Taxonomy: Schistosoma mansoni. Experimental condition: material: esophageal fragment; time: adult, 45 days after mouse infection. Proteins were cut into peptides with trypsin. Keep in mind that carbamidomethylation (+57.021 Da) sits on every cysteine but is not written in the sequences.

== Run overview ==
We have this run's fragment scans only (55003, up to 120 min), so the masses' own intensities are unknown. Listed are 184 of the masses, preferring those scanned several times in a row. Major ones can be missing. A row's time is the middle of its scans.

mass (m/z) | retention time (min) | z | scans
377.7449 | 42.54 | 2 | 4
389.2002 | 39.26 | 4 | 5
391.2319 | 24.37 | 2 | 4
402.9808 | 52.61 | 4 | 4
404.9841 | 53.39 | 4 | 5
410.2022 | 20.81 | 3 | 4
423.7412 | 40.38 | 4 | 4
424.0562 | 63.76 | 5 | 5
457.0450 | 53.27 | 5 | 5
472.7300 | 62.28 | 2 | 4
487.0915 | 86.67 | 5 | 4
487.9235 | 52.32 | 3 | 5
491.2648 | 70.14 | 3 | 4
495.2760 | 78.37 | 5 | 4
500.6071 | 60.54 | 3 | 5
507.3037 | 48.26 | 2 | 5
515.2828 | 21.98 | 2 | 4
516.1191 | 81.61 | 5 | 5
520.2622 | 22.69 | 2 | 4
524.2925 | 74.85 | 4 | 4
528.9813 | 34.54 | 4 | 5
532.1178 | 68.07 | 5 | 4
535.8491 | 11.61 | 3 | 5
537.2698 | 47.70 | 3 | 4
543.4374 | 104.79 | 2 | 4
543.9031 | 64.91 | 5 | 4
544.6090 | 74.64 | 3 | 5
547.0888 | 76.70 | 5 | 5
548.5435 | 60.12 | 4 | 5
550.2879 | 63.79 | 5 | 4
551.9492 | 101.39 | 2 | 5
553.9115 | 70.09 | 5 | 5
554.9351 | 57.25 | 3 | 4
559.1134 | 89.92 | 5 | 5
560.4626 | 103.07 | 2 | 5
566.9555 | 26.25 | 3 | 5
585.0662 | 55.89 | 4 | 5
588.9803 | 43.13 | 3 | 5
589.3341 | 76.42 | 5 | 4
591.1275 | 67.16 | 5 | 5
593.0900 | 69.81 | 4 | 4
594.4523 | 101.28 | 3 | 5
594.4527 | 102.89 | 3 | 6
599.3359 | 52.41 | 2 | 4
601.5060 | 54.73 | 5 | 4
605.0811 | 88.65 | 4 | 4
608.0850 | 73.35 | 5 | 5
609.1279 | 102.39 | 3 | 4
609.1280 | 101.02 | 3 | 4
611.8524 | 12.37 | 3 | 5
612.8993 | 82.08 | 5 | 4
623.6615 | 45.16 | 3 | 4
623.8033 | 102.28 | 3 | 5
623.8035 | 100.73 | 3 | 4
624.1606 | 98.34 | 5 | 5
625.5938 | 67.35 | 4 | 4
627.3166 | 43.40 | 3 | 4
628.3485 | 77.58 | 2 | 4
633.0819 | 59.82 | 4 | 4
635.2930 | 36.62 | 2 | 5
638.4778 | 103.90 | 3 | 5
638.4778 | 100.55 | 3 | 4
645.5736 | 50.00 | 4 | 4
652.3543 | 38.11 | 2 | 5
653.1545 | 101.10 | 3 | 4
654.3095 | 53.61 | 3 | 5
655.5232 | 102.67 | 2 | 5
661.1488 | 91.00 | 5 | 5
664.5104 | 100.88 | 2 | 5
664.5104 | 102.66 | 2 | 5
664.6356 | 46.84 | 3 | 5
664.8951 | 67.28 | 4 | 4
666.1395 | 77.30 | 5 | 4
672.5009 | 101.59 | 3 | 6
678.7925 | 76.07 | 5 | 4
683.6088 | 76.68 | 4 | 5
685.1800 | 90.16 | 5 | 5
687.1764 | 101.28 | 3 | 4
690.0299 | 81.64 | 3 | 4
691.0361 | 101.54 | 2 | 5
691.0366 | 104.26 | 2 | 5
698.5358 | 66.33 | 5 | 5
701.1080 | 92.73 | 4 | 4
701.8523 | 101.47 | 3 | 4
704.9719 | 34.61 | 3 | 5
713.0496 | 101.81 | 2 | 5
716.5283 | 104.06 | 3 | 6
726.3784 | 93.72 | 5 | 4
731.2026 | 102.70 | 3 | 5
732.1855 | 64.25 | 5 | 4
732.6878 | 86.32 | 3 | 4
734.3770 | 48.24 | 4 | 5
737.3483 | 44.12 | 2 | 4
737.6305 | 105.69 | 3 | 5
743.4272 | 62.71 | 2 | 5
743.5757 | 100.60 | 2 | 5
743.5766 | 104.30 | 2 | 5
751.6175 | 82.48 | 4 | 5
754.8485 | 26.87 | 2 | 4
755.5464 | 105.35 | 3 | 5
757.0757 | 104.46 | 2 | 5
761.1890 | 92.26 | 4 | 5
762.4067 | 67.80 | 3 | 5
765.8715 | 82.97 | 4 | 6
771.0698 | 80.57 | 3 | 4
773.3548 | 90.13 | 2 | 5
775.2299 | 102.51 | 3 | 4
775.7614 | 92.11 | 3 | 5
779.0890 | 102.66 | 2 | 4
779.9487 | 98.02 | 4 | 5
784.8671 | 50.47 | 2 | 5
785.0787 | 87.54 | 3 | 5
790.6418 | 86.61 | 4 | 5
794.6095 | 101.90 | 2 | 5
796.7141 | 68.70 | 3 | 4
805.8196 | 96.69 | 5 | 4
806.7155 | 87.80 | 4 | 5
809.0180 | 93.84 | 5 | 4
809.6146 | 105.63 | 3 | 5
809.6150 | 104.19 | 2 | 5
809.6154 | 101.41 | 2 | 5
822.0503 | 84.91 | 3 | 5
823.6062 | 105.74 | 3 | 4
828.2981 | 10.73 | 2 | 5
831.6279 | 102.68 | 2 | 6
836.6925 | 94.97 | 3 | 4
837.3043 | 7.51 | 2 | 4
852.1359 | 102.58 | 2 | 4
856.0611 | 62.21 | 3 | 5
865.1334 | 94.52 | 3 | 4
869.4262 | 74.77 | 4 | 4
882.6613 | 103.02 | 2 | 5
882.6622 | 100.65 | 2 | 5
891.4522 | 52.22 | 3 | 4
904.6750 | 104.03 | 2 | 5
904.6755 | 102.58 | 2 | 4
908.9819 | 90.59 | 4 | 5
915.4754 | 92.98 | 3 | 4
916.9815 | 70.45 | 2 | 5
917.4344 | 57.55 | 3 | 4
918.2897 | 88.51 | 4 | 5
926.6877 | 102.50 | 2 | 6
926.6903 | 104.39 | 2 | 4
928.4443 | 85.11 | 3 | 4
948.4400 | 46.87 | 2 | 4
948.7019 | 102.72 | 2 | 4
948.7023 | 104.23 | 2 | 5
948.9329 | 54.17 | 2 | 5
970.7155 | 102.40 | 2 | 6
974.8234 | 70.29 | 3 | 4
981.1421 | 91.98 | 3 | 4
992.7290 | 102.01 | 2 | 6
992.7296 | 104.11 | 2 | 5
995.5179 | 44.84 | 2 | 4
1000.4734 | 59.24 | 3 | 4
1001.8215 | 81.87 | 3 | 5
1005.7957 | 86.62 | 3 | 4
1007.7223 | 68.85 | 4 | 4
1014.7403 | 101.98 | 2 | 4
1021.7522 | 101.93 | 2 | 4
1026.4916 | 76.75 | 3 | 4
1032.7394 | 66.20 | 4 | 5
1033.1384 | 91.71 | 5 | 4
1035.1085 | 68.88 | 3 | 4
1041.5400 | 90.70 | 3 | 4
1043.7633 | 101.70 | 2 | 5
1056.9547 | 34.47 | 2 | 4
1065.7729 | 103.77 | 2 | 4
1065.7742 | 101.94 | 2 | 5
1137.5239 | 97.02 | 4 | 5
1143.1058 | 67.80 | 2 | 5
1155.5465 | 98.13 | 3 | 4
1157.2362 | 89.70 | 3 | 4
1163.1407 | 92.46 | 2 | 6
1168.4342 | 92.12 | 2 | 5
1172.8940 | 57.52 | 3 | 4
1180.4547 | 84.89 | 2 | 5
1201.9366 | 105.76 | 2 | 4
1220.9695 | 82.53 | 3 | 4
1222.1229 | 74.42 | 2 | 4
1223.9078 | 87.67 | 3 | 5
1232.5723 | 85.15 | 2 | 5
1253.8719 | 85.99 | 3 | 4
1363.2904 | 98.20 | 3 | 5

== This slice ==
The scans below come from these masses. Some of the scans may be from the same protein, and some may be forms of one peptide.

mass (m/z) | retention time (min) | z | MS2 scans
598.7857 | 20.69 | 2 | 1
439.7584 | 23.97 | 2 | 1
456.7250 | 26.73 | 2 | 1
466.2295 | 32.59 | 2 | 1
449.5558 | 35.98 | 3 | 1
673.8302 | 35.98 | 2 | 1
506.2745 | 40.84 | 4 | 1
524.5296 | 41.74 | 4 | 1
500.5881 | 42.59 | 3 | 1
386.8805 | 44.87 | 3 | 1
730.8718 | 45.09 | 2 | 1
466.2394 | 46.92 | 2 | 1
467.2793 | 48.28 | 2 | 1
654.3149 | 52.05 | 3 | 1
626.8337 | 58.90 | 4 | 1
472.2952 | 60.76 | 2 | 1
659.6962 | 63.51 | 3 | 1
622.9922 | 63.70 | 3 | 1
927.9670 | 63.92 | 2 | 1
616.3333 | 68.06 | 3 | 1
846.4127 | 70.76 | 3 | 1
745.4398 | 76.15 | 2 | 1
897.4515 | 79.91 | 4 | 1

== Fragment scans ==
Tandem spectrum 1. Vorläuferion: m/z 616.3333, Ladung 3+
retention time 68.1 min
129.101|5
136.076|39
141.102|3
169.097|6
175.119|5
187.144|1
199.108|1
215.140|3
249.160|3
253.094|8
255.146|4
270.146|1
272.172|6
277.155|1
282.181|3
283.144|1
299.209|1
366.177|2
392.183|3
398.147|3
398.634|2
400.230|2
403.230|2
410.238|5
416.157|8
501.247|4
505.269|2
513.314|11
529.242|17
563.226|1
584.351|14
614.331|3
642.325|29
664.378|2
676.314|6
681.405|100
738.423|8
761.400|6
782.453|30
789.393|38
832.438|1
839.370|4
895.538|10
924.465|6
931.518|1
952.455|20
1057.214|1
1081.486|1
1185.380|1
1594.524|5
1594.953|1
Sequences that fit: {"HDYLIFYITPAIQPR": 0.99}
Assigned peaks: y1 at 175.119, y2 at 272.172, y3 at 400.230, y4 at 513.314, y5 at 584.351, y6 at 681.405, y7 at 782.453, y8 at 895.538, b2 at 253.094, b3 at 416.157, b4 at 529.242, b5 at 642.325, b6 at 789.393, b7 at 952.455, y2-NH3 at 255.146, y6-NH3 at 664.378, b3-H2O at 398.147, a4 at 501.247, a5 at 614.331, a6 at 761.400, a7 at 924.465, int PA-CO at 141.102, int PA at 169.097, int IT-CO at 187.144, int TP at 199.108, int IT at 215.140, int YL-CO at 249.160, int TPA at 270.146, int YL at 277.155, int PAI at 282.181, int DYL at 392.183, int PAIQ at 410.238, int DYLI at 505.269, Imm-Y at 136.076

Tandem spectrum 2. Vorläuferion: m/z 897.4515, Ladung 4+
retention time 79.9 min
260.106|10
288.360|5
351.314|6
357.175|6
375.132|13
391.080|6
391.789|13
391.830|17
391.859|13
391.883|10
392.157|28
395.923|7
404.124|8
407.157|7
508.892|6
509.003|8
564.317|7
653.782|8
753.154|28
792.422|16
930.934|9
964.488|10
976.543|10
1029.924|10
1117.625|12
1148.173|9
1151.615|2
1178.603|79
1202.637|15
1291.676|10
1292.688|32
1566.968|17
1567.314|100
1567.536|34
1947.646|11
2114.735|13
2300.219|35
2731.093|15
Sequences that fit: no peptide assigned

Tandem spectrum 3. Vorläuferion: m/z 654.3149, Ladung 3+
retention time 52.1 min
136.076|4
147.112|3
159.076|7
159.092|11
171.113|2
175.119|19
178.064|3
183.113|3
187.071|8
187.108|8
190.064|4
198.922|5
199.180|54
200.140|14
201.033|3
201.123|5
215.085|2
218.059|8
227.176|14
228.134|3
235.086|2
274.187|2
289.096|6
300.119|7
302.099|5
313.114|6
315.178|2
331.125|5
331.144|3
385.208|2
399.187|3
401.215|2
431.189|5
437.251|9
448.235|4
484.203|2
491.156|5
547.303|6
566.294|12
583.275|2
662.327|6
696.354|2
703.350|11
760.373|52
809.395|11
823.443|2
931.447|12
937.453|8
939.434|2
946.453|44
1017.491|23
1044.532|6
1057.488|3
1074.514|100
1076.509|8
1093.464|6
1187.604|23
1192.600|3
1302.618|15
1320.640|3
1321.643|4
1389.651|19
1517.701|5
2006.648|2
Sequences that fit: {"LLGCQSDIGAWGHEYVR": 0.99}
Assigned peaks: y1 at 175.119, y2 at 274.187, y3 at 437.251, y4 at 566.294, y5 at 703.350, y6 at 760.373, y7 at 946.453, y8 at 1017.491, y9 at 1074.514, y10 at 1187.604, y11 at 1302.618, y12 at 1389.651, y13 at 1517.701, b2 at 227.176, y9-NH3 at 1057.488, a2 at 199.180, int LG at 171.113, int GC-CO at 190.064, int GC at 218.059, int CQ at 289.096, int QSD-H2O at 313.114, int QSD at 331.125, int LGC at 331.144, int CQSD at 491.156, Imm-Y at 136.076, Imm-W at 159.092

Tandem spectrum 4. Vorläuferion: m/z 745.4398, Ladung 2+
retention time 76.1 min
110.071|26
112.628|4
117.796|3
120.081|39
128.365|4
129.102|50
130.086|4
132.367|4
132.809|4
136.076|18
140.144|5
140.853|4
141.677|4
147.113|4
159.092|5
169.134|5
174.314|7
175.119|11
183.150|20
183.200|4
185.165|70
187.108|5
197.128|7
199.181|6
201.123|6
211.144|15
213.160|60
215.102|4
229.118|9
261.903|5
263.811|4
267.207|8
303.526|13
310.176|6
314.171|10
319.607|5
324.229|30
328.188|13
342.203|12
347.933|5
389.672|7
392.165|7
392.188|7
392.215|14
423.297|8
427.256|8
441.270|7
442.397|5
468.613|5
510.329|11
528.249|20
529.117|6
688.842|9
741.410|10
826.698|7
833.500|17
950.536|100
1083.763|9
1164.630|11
Sequences that fit: {"VLIDVPIIVSMYK": 0.99}
Assigned peaks: y1 at 147.113, y2 at 310.176, y4 at 528.249, y8 at 950.536, y10 at 1164.630, b2 at 213.160, b4 at 441.270, y1-H2O at 129.102, y1-NH3 at 130.086, a2 at 185.165, int PII at 324.229, int IDV at 328.188, int LID at 342.203, int VPII at 423.297, int PIIVS at 510.329, Imm-Y at 136.076

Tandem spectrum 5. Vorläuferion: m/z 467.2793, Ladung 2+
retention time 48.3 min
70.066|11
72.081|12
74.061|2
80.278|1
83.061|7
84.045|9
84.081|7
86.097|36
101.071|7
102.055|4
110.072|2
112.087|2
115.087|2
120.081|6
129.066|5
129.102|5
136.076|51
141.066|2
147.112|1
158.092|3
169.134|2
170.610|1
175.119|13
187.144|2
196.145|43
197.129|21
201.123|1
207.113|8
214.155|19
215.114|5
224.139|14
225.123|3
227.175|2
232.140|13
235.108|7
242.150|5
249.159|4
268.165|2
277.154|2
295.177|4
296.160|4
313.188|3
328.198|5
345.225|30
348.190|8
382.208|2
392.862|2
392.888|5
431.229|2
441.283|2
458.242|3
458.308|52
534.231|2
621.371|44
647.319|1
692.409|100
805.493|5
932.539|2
Sequences that fit: {"QLAYLLGR": 0.99}
Assigned peaks: y1 at 175.119, y2 at 232.140, y3 at 345.225, y4 at 458.308, y5 at 621.371, y6 at 692.409, y7 at 805.493, b2 at 242.150, b3 at 313.188, y1-NH3 at 158.092, y2-NH3 at 215.114, y3-NH3 at 328.198, y4-NH3 at 441.283, b2-H2O at 224.139, b2-NH3 at 225.123, b3-H2O at 295.177, b3-NH3 at 296.160, b4-H2O at 458.242, a1 at 101.071, a2 at 214.155, int AY-CO at 207.113, int LL at 227.175, int AY at 235.108, int YL-CO at 249.159, int YL at 277.154, int LAY at 348.190, Imm-Q-NH3 at 84.045, Imm-L/I at 86.097, Imm-R-NH3 at 112.087, Imm-Y at 136.076

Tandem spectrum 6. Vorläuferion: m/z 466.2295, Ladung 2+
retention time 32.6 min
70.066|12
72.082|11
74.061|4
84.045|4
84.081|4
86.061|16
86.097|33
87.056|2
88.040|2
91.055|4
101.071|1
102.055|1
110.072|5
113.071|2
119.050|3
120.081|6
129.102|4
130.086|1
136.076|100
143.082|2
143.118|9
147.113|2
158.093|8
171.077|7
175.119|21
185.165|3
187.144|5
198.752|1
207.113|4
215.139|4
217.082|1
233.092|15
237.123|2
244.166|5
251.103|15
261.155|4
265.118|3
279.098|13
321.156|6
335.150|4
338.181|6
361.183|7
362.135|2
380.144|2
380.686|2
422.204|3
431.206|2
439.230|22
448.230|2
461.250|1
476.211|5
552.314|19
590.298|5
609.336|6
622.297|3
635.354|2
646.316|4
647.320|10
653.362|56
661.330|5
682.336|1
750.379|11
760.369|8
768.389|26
Sequences that fit: {"YDTLTYR": 0.99}
Assigned peaks: y1 at 175.119, y2 at 338.181, y3 at 439.230, y4 at 552.314, y5 at 653.362, y6 at 768.389, b2 at 279.098, b3 at 380.144, y1-NH3 at 158.093, y2-NH3 at 321.156, y3-NH3 at 422.204, y5-H2O at 635.354, y6-H2O at 750.379, b3-H2O at 362.135, a2 at 251.103, int TL-CO at 187.144, int TL at 215.139, int DT at 217.082, int TY-CO at 237.123, int TY at 265.118, Imm-T at 74.061, Imm-L/I at 86.097, Imm-D at 88.040, Imm-Y at 136.076

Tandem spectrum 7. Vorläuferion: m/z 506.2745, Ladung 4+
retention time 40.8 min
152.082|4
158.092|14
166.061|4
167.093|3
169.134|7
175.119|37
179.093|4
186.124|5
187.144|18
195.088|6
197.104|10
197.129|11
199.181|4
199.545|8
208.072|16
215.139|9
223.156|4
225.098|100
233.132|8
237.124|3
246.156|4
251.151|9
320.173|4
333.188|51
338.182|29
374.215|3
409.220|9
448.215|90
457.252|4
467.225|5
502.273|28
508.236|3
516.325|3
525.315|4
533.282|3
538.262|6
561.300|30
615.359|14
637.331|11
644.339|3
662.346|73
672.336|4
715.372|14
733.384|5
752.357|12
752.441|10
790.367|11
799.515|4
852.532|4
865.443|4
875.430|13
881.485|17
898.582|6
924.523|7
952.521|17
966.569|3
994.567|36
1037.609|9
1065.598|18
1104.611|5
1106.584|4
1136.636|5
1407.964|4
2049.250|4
Sequences that fit: {"SHLEAVRPTLNAATLDSAR": 0.99}
Assigned peaks: y1 at 175.119, y2 at 246.156, y3 at 333.188, y4 at 448.215, y5 at 561.300, y6 at 662.346, y7 at 733.384, b2 at 225.098, b3 at 338.182, b4 at 467.225, b5 at 538.262, b6 at 637.331, b10 at 1104.611, y1-NH3 at 158.092, y6-H2O at 644.339, y7-H2O at 715.372, b3-H2O at 320.173, a2 at 197.104, int TL-CO at 187.144, int TL-H2O at 197.129, int TL at 215.139, int HL-CO at 223.156, int HL at 251.151

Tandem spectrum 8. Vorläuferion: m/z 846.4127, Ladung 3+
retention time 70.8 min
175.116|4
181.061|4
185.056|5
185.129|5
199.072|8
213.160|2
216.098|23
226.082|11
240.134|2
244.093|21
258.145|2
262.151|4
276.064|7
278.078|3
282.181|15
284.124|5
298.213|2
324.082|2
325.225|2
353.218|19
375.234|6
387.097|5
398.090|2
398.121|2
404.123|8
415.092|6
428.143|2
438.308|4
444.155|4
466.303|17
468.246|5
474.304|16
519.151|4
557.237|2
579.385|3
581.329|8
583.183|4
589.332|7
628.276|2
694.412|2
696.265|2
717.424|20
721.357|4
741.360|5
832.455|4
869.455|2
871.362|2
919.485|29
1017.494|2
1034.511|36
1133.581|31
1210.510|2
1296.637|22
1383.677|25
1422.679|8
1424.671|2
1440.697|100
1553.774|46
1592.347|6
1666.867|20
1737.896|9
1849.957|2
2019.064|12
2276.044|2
Sequences that fit: {"NECDPALALLGSYVDSDKDVLSR": 0.99}
Assigned peaks: y1 at 175.116, y2 at 262.151, y3 at 375.234, y4 at 474.304, y5 at 589.332, y6 at 717.424, y7 at 832.455, y8 at 919.485, y9 at 1034.511, y10 at 1133.581, y11 at 1296.637, y12 at 1383.677, y13 at 1440.697, y14 at 1553.774, y15 at 1666.867, y16 at 1737.896, y16²⁺ at 869.455, y19 at 2019.064, b2 at 244.093, b3 at 404.123, b4 at 519.151, b8 at 871.362, y9-NH3 at 1017.494, y13-H2O at 1422.679, b2-H2O at 226.082, b3-NH3 at 387.097, a2 at 216.098, int AL at 185.129, int VL at 213.160, int LGS-H2O at 240.134, int LGS at 258.145, int CD at 276.064, int PAL at 282.181, int DPA at 284.124, int LAL at 298.213, int PALA at 353.218, int CDPA at 444.155, int PALAL at 466.303, int PALALL at 579.385

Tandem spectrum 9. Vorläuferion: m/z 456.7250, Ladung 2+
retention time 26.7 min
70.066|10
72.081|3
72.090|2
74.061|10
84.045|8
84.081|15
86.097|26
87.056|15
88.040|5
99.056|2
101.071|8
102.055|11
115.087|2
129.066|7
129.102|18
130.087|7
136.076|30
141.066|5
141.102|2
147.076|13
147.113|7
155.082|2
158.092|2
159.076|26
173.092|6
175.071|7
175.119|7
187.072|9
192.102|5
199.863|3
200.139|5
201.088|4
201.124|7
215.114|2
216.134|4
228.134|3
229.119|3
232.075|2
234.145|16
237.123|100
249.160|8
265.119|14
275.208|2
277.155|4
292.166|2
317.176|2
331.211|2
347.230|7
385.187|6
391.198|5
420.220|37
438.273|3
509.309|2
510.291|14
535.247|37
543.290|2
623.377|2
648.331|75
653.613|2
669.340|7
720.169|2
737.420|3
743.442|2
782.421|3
Sequences that fit: {"TYLDTSGR": 0.99}
Assigned peaks: y1 at 175.119, y4 at 420.220, y5 at 535.247, y6 at 648.331, b2 at 265.119, y1-NH3 at 158.092, y2-NH3 at 215.114, a1 at 74.061, a2 at 237.123, int LD-CO at 201.124, int LD at 229.119, int YL-CO at 249.160, int YL at 277.155, Imm-L/I at 86.097, Imm-D at 88.040, Imm-Y at 136.076
Looks chimeric with: SSNIYISK (2+), giving y1 at 147.113, b2 at 175.071, y2 at 234.145, y3 at 347.230, y4 at 510.291, y5 at 623.377, y6 at 737.420

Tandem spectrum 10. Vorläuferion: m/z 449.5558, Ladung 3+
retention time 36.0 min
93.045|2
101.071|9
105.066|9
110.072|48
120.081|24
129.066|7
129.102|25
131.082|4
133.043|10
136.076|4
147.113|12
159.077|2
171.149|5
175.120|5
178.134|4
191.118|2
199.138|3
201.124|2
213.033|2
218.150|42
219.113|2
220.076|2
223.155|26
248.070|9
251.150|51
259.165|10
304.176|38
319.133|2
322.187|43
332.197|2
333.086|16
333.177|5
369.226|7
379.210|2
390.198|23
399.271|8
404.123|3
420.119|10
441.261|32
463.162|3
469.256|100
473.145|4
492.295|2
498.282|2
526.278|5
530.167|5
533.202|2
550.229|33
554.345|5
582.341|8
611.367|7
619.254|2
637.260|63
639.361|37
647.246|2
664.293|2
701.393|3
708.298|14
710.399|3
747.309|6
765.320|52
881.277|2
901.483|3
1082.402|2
Sequences that fit: {"HLAFIGASCGDAK": 0.99}
Assigned peaks: y1 at 147.113, y2 at 218.150, y3 at 333.177, y4 at 390.198, y5 at 550.229, y6 at 637.260, y6²⁺ at 319.133, y7 at 708.298, y8 at 765.320, b2 at 251.150, b3 at 322.187, b4 at 469.256, b5 at 582.341, b6 at 639.361, b7 at 710.399, y1-H2O at 129.102, y2-NH3 at 201.124, y5-NH3 at 533.202, y6-H2O at 619.254, y8-H2O at 747.309, b3-H2O at 304.176, a2 at 223.155, a4 at 441.261, a5 at 554.345, a6 at 611.367, int GA-CO at 101.071, int GA at 129.066, int AS-CO at 131.082, int AS at 159.077, int AF-CO at 191.118, int AF at 219.113, int SC-CO at 220.076, int SC at 248.070, int LAF at 332.197, int CGD at 333.086, int CGDA at 404.123, int SCGD at 420.119, Imm-H at 110.072, Imm-F at 120.081, Imm-C(cam) at 133.043

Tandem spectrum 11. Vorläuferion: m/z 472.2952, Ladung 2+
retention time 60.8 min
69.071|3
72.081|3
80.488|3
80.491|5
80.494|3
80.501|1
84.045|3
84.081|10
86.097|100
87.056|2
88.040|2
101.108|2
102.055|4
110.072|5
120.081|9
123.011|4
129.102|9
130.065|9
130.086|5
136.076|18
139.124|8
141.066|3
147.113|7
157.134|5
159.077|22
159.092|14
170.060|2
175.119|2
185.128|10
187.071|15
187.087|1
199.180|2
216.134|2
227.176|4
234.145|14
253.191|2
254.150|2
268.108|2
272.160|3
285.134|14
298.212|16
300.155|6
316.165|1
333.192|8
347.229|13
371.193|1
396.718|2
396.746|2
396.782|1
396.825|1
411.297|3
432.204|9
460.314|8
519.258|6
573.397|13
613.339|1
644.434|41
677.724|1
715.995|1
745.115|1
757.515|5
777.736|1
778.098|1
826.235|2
Sequences that fit: {"DAIALILSK": 0.99}
Assigned peaks: y1 at 147.113, y2 at 234.145, y3 at 347.229, y4 at 460.314, y5 at 573.397, y6 at 644.434, y7 at 757.515, b2 at 187.071, b3 at 300.155, b4 at 371.193, y1-H2O at 129.102, y1-NH3 at 130.086, y2-H2O at 216.134, a1 at 88.040, a2 at 159.077, a3 at 272.160, int AI-CO at 157.134, int AI at 185.128, int LI-CO at 199.180, int LI at 227.176, int IAL at 298.212, int IALI at 411.297, Imm-K-NH3 at 84.081, Imm-L/I at 86.097, Imm-K at 101.108

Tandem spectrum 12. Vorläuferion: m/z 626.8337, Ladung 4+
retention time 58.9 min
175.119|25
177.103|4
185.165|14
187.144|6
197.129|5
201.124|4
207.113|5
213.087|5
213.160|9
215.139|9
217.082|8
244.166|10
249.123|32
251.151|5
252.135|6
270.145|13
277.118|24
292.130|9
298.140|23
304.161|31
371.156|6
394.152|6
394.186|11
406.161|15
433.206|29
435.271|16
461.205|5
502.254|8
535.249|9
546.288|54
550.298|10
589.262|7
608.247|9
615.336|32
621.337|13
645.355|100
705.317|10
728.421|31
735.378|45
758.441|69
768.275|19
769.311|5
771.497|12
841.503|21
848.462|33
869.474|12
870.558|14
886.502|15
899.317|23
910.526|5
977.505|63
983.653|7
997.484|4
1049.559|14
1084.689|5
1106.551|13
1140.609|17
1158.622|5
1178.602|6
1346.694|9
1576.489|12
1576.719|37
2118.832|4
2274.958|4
Sequences that fit: {"IHHNILLSETPAEYQIVIEER": 0.99}
Assigned peaks: y1 at 175.119, y2 at 304.161, y3 at 433.206, y4 at 546.288, y5 at 645.355, y6 at 758.441, y7 at 886.502, y8 at 1049.559, y9 at 1178.602, y11 at 1346.694, b2 at 251.151, b4 at 502.254, b5 at 615.336, b6 at 728.421, b7 at 841.503, b10 at 1158.622, y7-NH3 at 869.474, b8-H2O at 910.526, b10-H2O at 1140.609, int IV-CO at 185.165, int LS at 201.124, int IV at 213.160, int SE at 217.082, int TPA-H2O at 252.135, int TPA at 270.145, int YQ at 292.130, int PAE at 298.140, int PAEY at 461.205, int PAEYQ at 589.262
Looks chimeric with: FEELNADLFR (2+), giving b2 at 277.118, b3 at 406.161, y3 at 435.271, y4 at 550.298, y5 at 621.337, y6 at 735.378, y7 at 848.462, y8 at 977.505, y9 at 1106.551

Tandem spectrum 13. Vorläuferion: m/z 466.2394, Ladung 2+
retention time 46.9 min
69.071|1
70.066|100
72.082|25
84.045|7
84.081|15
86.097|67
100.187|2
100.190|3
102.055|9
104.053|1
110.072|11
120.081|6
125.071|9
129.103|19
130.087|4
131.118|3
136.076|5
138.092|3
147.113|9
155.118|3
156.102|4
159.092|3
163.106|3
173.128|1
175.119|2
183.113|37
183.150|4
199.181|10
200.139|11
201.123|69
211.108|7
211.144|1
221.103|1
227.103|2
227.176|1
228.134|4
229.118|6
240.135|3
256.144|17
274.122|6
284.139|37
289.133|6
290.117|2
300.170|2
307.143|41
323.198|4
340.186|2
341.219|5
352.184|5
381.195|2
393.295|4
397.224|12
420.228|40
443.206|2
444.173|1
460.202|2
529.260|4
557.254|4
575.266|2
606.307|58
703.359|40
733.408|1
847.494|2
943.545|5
Sequences that fit: {"EVPWLCK": 0.99}
Assigned peaks: y1 at 147.113, y2 at 307.143, y3 at 420.228, y4 at 606.307, y5 at 703.359, y5²⁺ at 352.184, b2 at 229.118, y1-H2O at 129.103, y1-NH3 at 130.087, y2-H2O at 289.133, y2-NH3 at 290.117, b2-H2O at 211.108, a1 at 102.055, a2 at 201.123, int PW-CO at 256.144, int LC at 274.122, int PW at 284.139, int WL at 300.170, int PWL at 397.224, int WLC at 460.202, int PWLC at 557.254, Imm-P at 70.066, Imm-V at 72.082, Imm-E-H2O at 84.045, Imm-K-NH3 at 84.081, Imm-L/I at 86.097, Imm-W at 159.092

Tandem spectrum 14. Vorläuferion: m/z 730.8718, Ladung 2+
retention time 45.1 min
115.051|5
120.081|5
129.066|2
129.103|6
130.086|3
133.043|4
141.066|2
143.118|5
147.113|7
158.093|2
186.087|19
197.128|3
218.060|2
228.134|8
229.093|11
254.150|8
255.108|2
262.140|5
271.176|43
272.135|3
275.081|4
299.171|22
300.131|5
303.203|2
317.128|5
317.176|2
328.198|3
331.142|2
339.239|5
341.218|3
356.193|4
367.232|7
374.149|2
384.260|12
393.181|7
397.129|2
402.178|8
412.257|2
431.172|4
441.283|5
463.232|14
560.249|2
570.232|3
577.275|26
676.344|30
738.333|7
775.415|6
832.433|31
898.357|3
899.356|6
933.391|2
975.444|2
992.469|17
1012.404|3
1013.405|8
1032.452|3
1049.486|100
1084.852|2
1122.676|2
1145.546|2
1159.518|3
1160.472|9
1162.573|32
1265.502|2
Sequences that fit: {"AGGLLGCGVVNCGVK": 0.99}
Assigned peaks: y1 at 147.113, y3 at 303.203, y4 at 463.232, y5 at 577.275, y6 at 676.344, y7 at 775.415, y8 at 832.433, y9 at 992.469, y10 at 1049.486, y11 at 1162.573, b2 at 129.066, b3 at 186.087, b4 at 299.171, b5 at 412.257, y1-H2O at 129.103, y1-NH3 at 130.086, y5-NH3 at 560.249, y9-NH3 at 975.444, y10-NH3 at 1032.452, y11-NH3 at 1145.546, a3 at 158.093, a4 at 271.176, a5 at 384.260, int GG at 115.051, int GC at 218.060, int GGL at 228.134, int NC at 275.081, int CGV at 317.128, int LGC at 331.142, int GGLL at 341.218, int VNC at 374.149, int VNCG at 431.172, Imm-C(cam) at 133.043

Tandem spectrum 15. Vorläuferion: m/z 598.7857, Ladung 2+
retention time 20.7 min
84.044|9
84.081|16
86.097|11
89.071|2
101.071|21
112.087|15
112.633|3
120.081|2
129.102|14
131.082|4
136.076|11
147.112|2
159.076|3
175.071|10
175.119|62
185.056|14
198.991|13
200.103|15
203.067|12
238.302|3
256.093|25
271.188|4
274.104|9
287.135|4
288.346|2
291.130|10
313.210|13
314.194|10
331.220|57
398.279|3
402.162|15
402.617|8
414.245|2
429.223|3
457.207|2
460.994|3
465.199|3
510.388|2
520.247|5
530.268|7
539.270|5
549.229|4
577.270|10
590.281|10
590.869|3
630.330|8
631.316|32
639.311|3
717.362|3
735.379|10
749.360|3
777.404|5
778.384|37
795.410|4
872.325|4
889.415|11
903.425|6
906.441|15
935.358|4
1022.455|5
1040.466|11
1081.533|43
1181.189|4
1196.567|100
Sequences that fit: {"DSAQFTTDRR": 0.99}
Assigned peaks: y1 at 175.119, y2 at 331.220, y6 at 795.410, y9 at 1081.533, b2 at 203.067, b3 at 274.104, b4 at 402.162, b5 at 549.229, b9 at 1022.455, y2-H2O at 313.210, y2-NH3 at 314.194, y3-NH3 at 429.223, y4-NH3 at 530.268, y5-H2O at 630.330, y5-NH3 at 631.316, y6-H2O at 777.404, y6-NH3 at 778.384, y7-NH3 at 906.441, b2-H2O at 185.056, b3-H2O at 256.093, a2 at 175.071, prec at 1196.567, int SA-CO at 131.082, int SA at 159.076, int AQ at 200.103, int SAQ at 287.135, int FTTD at 465.199, Imm-Q-NH3 at 84.044, Imm-Q at 101.071, Imm-R-NH3 at 112.087, Imm-F at 120.081

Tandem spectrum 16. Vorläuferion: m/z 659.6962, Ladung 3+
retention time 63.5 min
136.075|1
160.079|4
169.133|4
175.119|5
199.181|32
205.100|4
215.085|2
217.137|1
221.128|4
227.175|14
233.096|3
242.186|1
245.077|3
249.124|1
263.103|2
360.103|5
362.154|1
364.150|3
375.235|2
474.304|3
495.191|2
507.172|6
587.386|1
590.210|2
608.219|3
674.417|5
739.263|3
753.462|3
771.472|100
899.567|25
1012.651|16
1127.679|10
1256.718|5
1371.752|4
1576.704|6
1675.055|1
Sequences that fit: {"LLMTFDEDLKPSLVTVR": 0.99}
Assigned peaks: y1 at 175.119, y3 at 375.235, y4 at 474.304, y5 at 587.386, y6 at 674.417, y7 at 771.472, y8 at 899.567, y9 at 1012.651, y10 at 1127.679, y11 at 1256.718, y12 at 1371.752, b2 at 227.175, y7-H2O at 753.462, a2 at 199.181, int MT-CO at 205.100, int MT-H2O at 215.085, int TF-CO at 221.128, int MT at 233.096, int LK at 242.186, int DE at 245.077, int TF at 249.124, int FD at 263.103, int DED at 360.103, int TFD at 364.150, int MTFD at 495.191, int FDED at 507.172

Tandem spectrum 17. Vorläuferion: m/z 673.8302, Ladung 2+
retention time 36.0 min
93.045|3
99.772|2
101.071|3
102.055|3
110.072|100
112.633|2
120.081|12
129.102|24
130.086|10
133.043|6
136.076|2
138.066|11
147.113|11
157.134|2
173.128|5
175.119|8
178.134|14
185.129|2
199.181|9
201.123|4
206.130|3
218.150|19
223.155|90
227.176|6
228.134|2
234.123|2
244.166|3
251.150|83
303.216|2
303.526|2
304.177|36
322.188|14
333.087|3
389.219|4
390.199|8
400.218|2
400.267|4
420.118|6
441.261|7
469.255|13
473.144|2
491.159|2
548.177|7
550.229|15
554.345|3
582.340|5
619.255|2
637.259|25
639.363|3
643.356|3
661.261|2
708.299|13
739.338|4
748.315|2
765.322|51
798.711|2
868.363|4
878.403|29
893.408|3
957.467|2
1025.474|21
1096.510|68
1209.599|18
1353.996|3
The same neutral mass as scan 10, in a different charge state and at about the same time. Shared peaks include that scan's b6, y1, y2, y4, y5, y6, y7 and y8.
Sequences that fit: {"HLAFIGASCGDAK": 0.99}
Assigned peaks: y1 at 147.113, y2 at 218.150, y4 at 390.199, y5 at 550.229, y6 at 637.259, y7 at 708.299, y8 at 765.322, y9 at 878.403, y10 at 1025.474, y11 at 1096.510, y12 at 1209.599, b2 at 251.150, b3 at 322.188, b4 at 469.255, b5 at 582.340, b6 at 639.363, b9 at 957.467, y1-H2O at 129.102, y1-NH3 at 130.086, y2-NH3 at 201.123, y6-H2O at 619.255, b3-H2O at 304.177, a2 at 223.155, a4 at 441.261, a5 at 554.345, int LA-CO at 157.134, int LA at 185.129, int CGD at 333.087, int AFIG at 389.219, int SCGD at 420.118, Imm-H at 110.072, Imm-F at 120.081, Imm-C(cam) at 133.043

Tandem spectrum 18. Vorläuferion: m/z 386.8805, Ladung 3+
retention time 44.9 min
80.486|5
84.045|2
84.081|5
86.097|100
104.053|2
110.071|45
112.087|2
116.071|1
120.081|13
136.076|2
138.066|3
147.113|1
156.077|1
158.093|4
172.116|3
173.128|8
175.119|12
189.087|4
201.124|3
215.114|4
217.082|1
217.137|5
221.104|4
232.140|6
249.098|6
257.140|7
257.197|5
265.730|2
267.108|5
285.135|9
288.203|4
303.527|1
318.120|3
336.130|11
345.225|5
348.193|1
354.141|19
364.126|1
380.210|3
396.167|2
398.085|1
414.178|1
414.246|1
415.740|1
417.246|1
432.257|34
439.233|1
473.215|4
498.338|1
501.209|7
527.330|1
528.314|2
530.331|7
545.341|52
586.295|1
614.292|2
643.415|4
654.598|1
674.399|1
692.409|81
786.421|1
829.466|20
Sequences that fit: {"LSEHFLSLGR": 0.99}
Assigned peaks: y1 at 175.119, y2 at 232.140, y3 at 345.225, y4 at 432.257, y5 at 545.341, y6 at 692.409, y7 at 829.466, b2 at 201.124, b5 at 614.292, y1-NH3 at 158.093, y2-NH3 at 215.114, y4-H2O at 414.246, y5-H2O at 527.330, y5-NH3 at 528.314, y6-H2O at 674.399, a2 at 173.128, a5 at 586.295, int SE-CO at 189.087, int SE at 217.082, int EH-H2O at 249.098, int HF-CO at 257.140, int EH at 267.108, int HF at 285.135, int SEH-H2O at 336.130, int FLS at 348.193, int SEH at 354.141, int EHF-H2O at 396.167, int EHF at 414.178, int SEHF at 501.209, Imm-E-H2O at 84.045, Imm-L/I at 86.097, Imm-H at 110.071, Imm-R-NH3 at 112.087, Imm-F at 120.081

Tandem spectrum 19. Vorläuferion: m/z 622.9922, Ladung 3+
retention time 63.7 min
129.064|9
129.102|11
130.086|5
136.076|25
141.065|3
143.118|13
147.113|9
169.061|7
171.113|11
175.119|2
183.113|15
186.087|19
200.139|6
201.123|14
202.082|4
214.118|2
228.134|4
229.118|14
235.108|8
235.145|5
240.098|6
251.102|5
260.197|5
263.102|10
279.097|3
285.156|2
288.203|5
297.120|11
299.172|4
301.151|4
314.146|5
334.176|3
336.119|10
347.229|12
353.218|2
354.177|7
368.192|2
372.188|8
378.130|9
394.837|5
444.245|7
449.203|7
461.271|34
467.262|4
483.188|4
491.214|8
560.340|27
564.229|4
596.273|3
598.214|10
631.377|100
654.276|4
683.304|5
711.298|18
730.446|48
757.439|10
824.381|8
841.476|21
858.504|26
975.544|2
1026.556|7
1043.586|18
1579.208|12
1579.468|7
Sequences that fit: {"LDFDYGIGQQVAVNSLK": 0.99}
Assigned peaks: y1 at 147.113, y2 at 260.197, y3 at 347.229, y4 at 461.271, y5 at 560.340, y6 at 631.377, y7 at 730.446, y8 at 858.504, y10 at 1043.586, b2 at 229.118, b4 at 491.214, b5 at 654.276, b6 at 711.298, b7 at 824.381, y1-H2O at 129.102, y1-NH3 at 130.086, y4-NH3 at 444.245, y8-NH3 at 841.476, y10-NH3 at 1026.556, a2 at 201.123, a6 at 683.304, int GI-CO at 143.118, int GI at 171.113, int GQ at 186.087, int QV-CO at 200.139, int NS at 202.082, int VN at 214.118, int QV at 228.134, int DF-CO at 235.108, int DY-CO at 251.102, int DF at 263.102, int DY at 279.097, int AVN at 285.156, int IGQ at 299.172, int VNS at 301.151, int GQQ at 314.146, int YGI at 334.176, int DYG at 336.119, int AVNS at 372.188, int DFD at 378.130, int DYGI at 449.203, int FDYG at 483.188, Imm-Y at 136.076

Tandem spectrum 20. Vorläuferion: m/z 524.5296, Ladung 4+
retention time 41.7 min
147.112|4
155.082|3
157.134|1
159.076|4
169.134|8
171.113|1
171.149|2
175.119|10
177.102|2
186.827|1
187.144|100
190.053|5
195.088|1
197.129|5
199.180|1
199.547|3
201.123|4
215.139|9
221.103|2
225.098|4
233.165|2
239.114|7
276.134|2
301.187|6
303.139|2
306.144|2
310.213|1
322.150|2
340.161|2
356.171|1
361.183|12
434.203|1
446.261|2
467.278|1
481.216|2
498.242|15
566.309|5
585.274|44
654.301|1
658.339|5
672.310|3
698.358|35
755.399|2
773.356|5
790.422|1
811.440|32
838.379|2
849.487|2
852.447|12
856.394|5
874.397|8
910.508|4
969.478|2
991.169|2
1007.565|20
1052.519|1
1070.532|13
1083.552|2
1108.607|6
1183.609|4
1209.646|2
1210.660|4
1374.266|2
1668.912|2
Sequences that fit: {"TITGFQTHTTPVLLSHGER": 0.99}
Assigned peaks: y1 at 175.119, y3 at 361.183, y4 at 498.242, y5 at 585.274, y6 at 698.358, y7 at 811.440, y8 at 910.508, y9 at 1007.565, y10 at 1108.607, b2 at 215.139, y4-NH3 at 481.216, b2-H2O at 197.129, b9-H2O at 969.478, b10-H2O at 1070.532, b15-H2O²⁺ at 790.422, a2 at 187.144, int TG at 159.076, int HG at 195.088, int LS at 201.123, int TH-H2O at 221.103, int SH at 225.098, int TH at 239.114, int FQ at 276.134, int TGF at 306.144, int PVL at 310.213, int THT-H2O at 322.150, int THT at 340.161, int TGFQ at 434.203

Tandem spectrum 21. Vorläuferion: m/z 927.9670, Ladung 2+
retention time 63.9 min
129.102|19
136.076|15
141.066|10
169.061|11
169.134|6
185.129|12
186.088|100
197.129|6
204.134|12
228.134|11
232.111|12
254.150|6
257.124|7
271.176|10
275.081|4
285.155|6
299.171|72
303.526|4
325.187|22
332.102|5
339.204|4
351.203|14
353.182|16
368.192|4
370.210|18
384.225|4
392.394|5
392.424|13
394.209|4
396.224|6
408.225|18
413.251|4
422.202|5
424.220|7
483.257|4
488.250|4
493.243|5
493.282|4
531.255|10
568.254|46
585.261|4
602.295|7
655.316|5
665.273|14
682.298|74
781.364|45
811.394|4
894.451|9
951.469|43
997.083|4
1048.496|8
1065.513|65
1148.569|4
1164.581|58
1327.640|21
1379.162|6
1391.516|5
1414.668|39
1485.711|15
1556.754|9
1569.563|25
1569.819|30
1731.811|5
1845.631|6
Sequences that fit: {"ANLAASYVNGLVNCGFGK": 0.99}
Assigned peaks: y2 at 204.134, y3 at 351.203, y4 at 408.225, y5 at 568.254, y6 at 682.298, y7 at 781.364, y8 at 894.451, y9 at 951.469, y10 at 1065.513, y11 at 1164.581, y12 at 1327.640, y13 at 1414.668, y14 at 1485.711, y15 at 1556.754, b2 at 186.088, b3 at 299.171, b4 at 370.210, y1-H2O at 129.102, y6-NH3 at 665.273, y10-NH3 at 1048.496, b2-NH3 at 169.061, b4-NH3 at 353.182, b5-NH3 at 424.220, a3 at 271.176, int LA at 185.129, int NL at 228.134, int NC at 275.081, int NGL at 285.155, int NCG at 332.102, int VNGL at 384.225, Imm-Y at 136.076

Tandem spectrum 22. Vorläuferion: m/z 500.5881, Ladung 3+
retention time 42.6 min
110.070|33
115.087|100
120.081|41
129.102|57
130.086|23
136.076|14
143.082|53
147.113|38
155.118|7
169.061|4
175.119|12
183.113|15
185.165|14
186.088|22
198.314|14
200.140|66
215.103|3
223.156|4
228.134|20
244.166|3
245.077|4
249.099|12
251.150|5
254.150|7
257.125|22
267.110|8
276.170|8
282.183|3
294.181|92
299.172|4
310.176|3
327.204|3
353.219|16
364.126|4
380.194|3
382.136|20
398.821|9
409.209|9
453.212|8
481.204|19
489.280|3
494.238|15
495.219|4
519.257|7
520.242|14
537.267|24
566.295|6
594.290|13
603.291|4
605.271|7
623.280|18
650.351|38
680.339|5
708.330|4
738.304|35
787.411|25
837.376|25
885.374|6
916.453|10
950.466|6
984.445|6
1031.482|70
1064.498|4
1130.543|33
Sequences that fit: {"AANLVDEHIQDFK": 0.99}
Assigned peaks: y1 at 147.113, y2 at 294.181, y3 at 409.209, y4 at 537.267, y5 at 650.351, y6 at 787.411, y7 at 916.453, y8 at 1031.482, y9 at 1130.543, b2 at 143.082, b3 at 257.125, y1-H2O at 129.102, y1-NH3 at 130.086, y2-H2O at 276.170, y4-H2O at 519.257, y4-NH3 at 520.242, b6-H2O at 566.295, a2 at 115.087, int AN at 186.088, int NL-CO at 200.140, int VD at 215.103, int HI-CO at 223.156, int NL at 228.134, int DE at 245.077, int EH-H2O at 249.099, int HI at 251.150, int EH at 267.110, int ANL at 299.172, int NLV at 327.204, int DEH-H2O at 364.126, int EHI at 380.194, int DEH at 382.136, int VDEH at 481.204, int HIQD at 494.238, int DEHI at 495.219, Imm-H at 110.070, Imm-F at 120.081

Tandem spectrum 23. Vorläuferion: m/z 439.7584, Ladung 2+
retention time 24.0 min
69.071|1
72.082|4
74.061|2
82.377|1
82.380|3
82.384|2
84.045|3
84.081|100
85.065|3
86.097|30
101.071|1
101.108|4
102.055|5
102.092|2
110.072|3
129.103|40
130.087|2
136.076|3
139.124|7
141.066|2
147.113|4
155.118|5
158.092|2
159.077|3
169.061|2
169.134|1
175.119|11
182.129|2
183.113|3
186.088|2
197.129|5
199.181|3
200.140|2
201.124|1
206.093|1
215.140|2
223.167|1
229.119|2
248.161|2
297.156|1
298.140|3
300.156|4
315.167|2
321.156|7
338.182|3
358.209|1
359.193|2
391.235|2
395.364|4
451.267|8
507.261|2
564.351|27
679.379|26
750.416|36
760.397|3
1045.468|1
Sequences that fit: {"KADIIYR": 0.99}
Assigned peaks: y1 at 175.119, y2 at 338.182, y3 at 451.267, y4 at 564.351, y5 at 679.379, y6 at 750.416, b2 at 200.140, b3 at 315.167, y1-NH3 at 158.092, y2-NH3 at 321.156, b2-H2O at 182.129, b2-NH3 at 183.113, b3-H2O at 297.156, b3-NH3 at 298.140, a1 at 101.108, int DI-CO at 201.124, int DI at 229.119, int ADI at 300.156, Imm-K-NH3 at 84.081, Imm-L/I at 86.097, Imm-Y at 136.076

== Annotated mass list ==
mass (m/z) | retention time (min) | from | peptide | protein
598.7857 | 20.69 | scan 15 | DSAQFTTDRR | Dolichyl-diphosphooligosaccharide--protein glycosyltransferase subunit 1 (A0A3Q0KK07)
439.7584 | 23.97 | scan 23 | KADIIYR | Dolichyl-diphosphooligosaccharide--protein glycosyltransferase subunit 1 (A0A3Q0KK07)
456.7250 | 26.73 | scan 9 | TYLDTSGR | Dolichyl-diphosphooligosaccharide--protein glycosyltransferase subunit 1 (A0A3Q0KK07)
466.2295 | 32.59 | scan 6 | YDTLTYR | 26S proteasome non-ATPase regulatory subunit 2 (A0A3Q0KB89)
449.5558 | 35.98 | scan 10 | HLAFIGASCGDAK | Dolichyl-diphosphooligosaccharide--protein glycosyltransferase subunit 1 (A0A3Q0KK07)
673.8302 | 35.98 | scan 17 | HLAFIGASCGDAK | Dolichyl-diphosphooligosaccharide--protein glycosyltransferase subunit 1 (A0A3Q0KK07)
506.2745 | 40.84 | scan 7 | SHLEAVRPTLNAATLDSAR | 26S proteasome non-ATPase regulatory subunit 2 (A0A3Q0KB89)
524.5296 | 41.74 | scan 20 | TITGFQTHTTPVLLSHGER | 26S proteasome non-ATPase regulatory subunit 2 (A0A3Q0KB89)
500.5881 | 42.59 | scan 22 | AANLVDEHIQDFK | Dolichyl-diphosphooligosaccharide--protein glycosyltransferase subunit 1 (A0A3Q0KK07)
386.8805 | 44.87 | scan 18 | LSEHFLSLGR | 26S proteasome non-ATPase regulatory subunit 2 (A0A3Q0KB89)
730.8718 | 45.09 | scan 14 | AGGLLGCGVVNCGVK | 26S proteasome non-ATPase regulatory subunit 2 (A0A3Q0KB89)
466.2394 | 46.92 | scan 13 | EVPWLCK | 26S proteasome non-ATPase regulatory subunit 2 (A0A3Q0KB89)
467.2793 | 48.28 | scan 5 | QLAYLLGR | 26S proteasome non-ATPase regulatory subunit 2 (A0A3Q0KB89)
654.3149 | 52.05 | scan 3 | LLGCQSDIGAWGHEYVR | 26S proteasome non-ATPase regulatory subunit 2 (A0A3Q0KB89)
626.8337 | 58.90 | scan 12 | IHHNILLSETPAEYQIVIEER | Dolichyl-diphosphooligosaccharide--protein glycosyltransferase subunit 1 (A0A3Q0KK07)
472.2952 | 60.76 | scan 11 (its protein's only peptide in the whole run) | DAIALILSK | Rna-binding protein related (A0A3Q0KFM9) (rests on one peptide)
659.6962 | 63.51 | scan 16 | LLMTFDEDLKPSLVTVR | 26S proteasome non-ATPase regulatory subunit 2 (A0A3Q0KB89)
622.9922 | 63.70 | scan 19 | LDFDYGIGQQVAVNSLK | Dolichyl-diphosphooligosaccharide--protein glycosyltransferase subunit 1 (A0A3Q0KK07)
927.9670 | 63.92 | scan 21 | ANLAASYVNGLVNCGFGK | 26S proteasome non-ATPase regulatory subunit 2 (A0A3Q0KB89)
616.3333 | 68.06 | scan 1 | HDYLIFYITPAIQPR | 26S proteasome non-ATPase regulatory subunit 2 (A0A3Q0KB89)
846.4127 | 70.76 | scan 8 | NECDPALALLGSYVDSDKDVLSR | 26S proteasome non-ATPase regulatory subunit 2 (A0A3Q0KB89)
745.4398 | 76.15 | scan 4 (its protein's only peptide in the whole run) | VLIDVPIIVSMYK | Importin 9 (Imp9) (Ran-binding protein 9),putative (A0A3Q0KFP7) (rests on one peptide)
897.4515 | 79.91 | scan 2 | unassigned | -

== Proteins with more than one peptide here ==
- Scans 1, 3, 5, 6, 7, 8, 13, 14, 16, 18, 20 and 21: 12 peptides of 26S proteasome non-ATPase regulatory subunit 2 (A0A3Q0KB89). These scans cover residues 122-145, 298-305, 330-339, 355-391, 401-407, 448-485, 897-928 and 944-962 of its 995 residues.
- Scans 9, 10, 12, 15, 17, 19, 22 and 23: 7 peptides of Dolichyl-diphosphooligosaccharide--protein glycosyltransferase subunit 1 (A0A3Q0KK07). These scans cover residues 33-53, 57-69, 236-252, 370-377, 384-396, 479-488 and 564-570 of its 578 residues.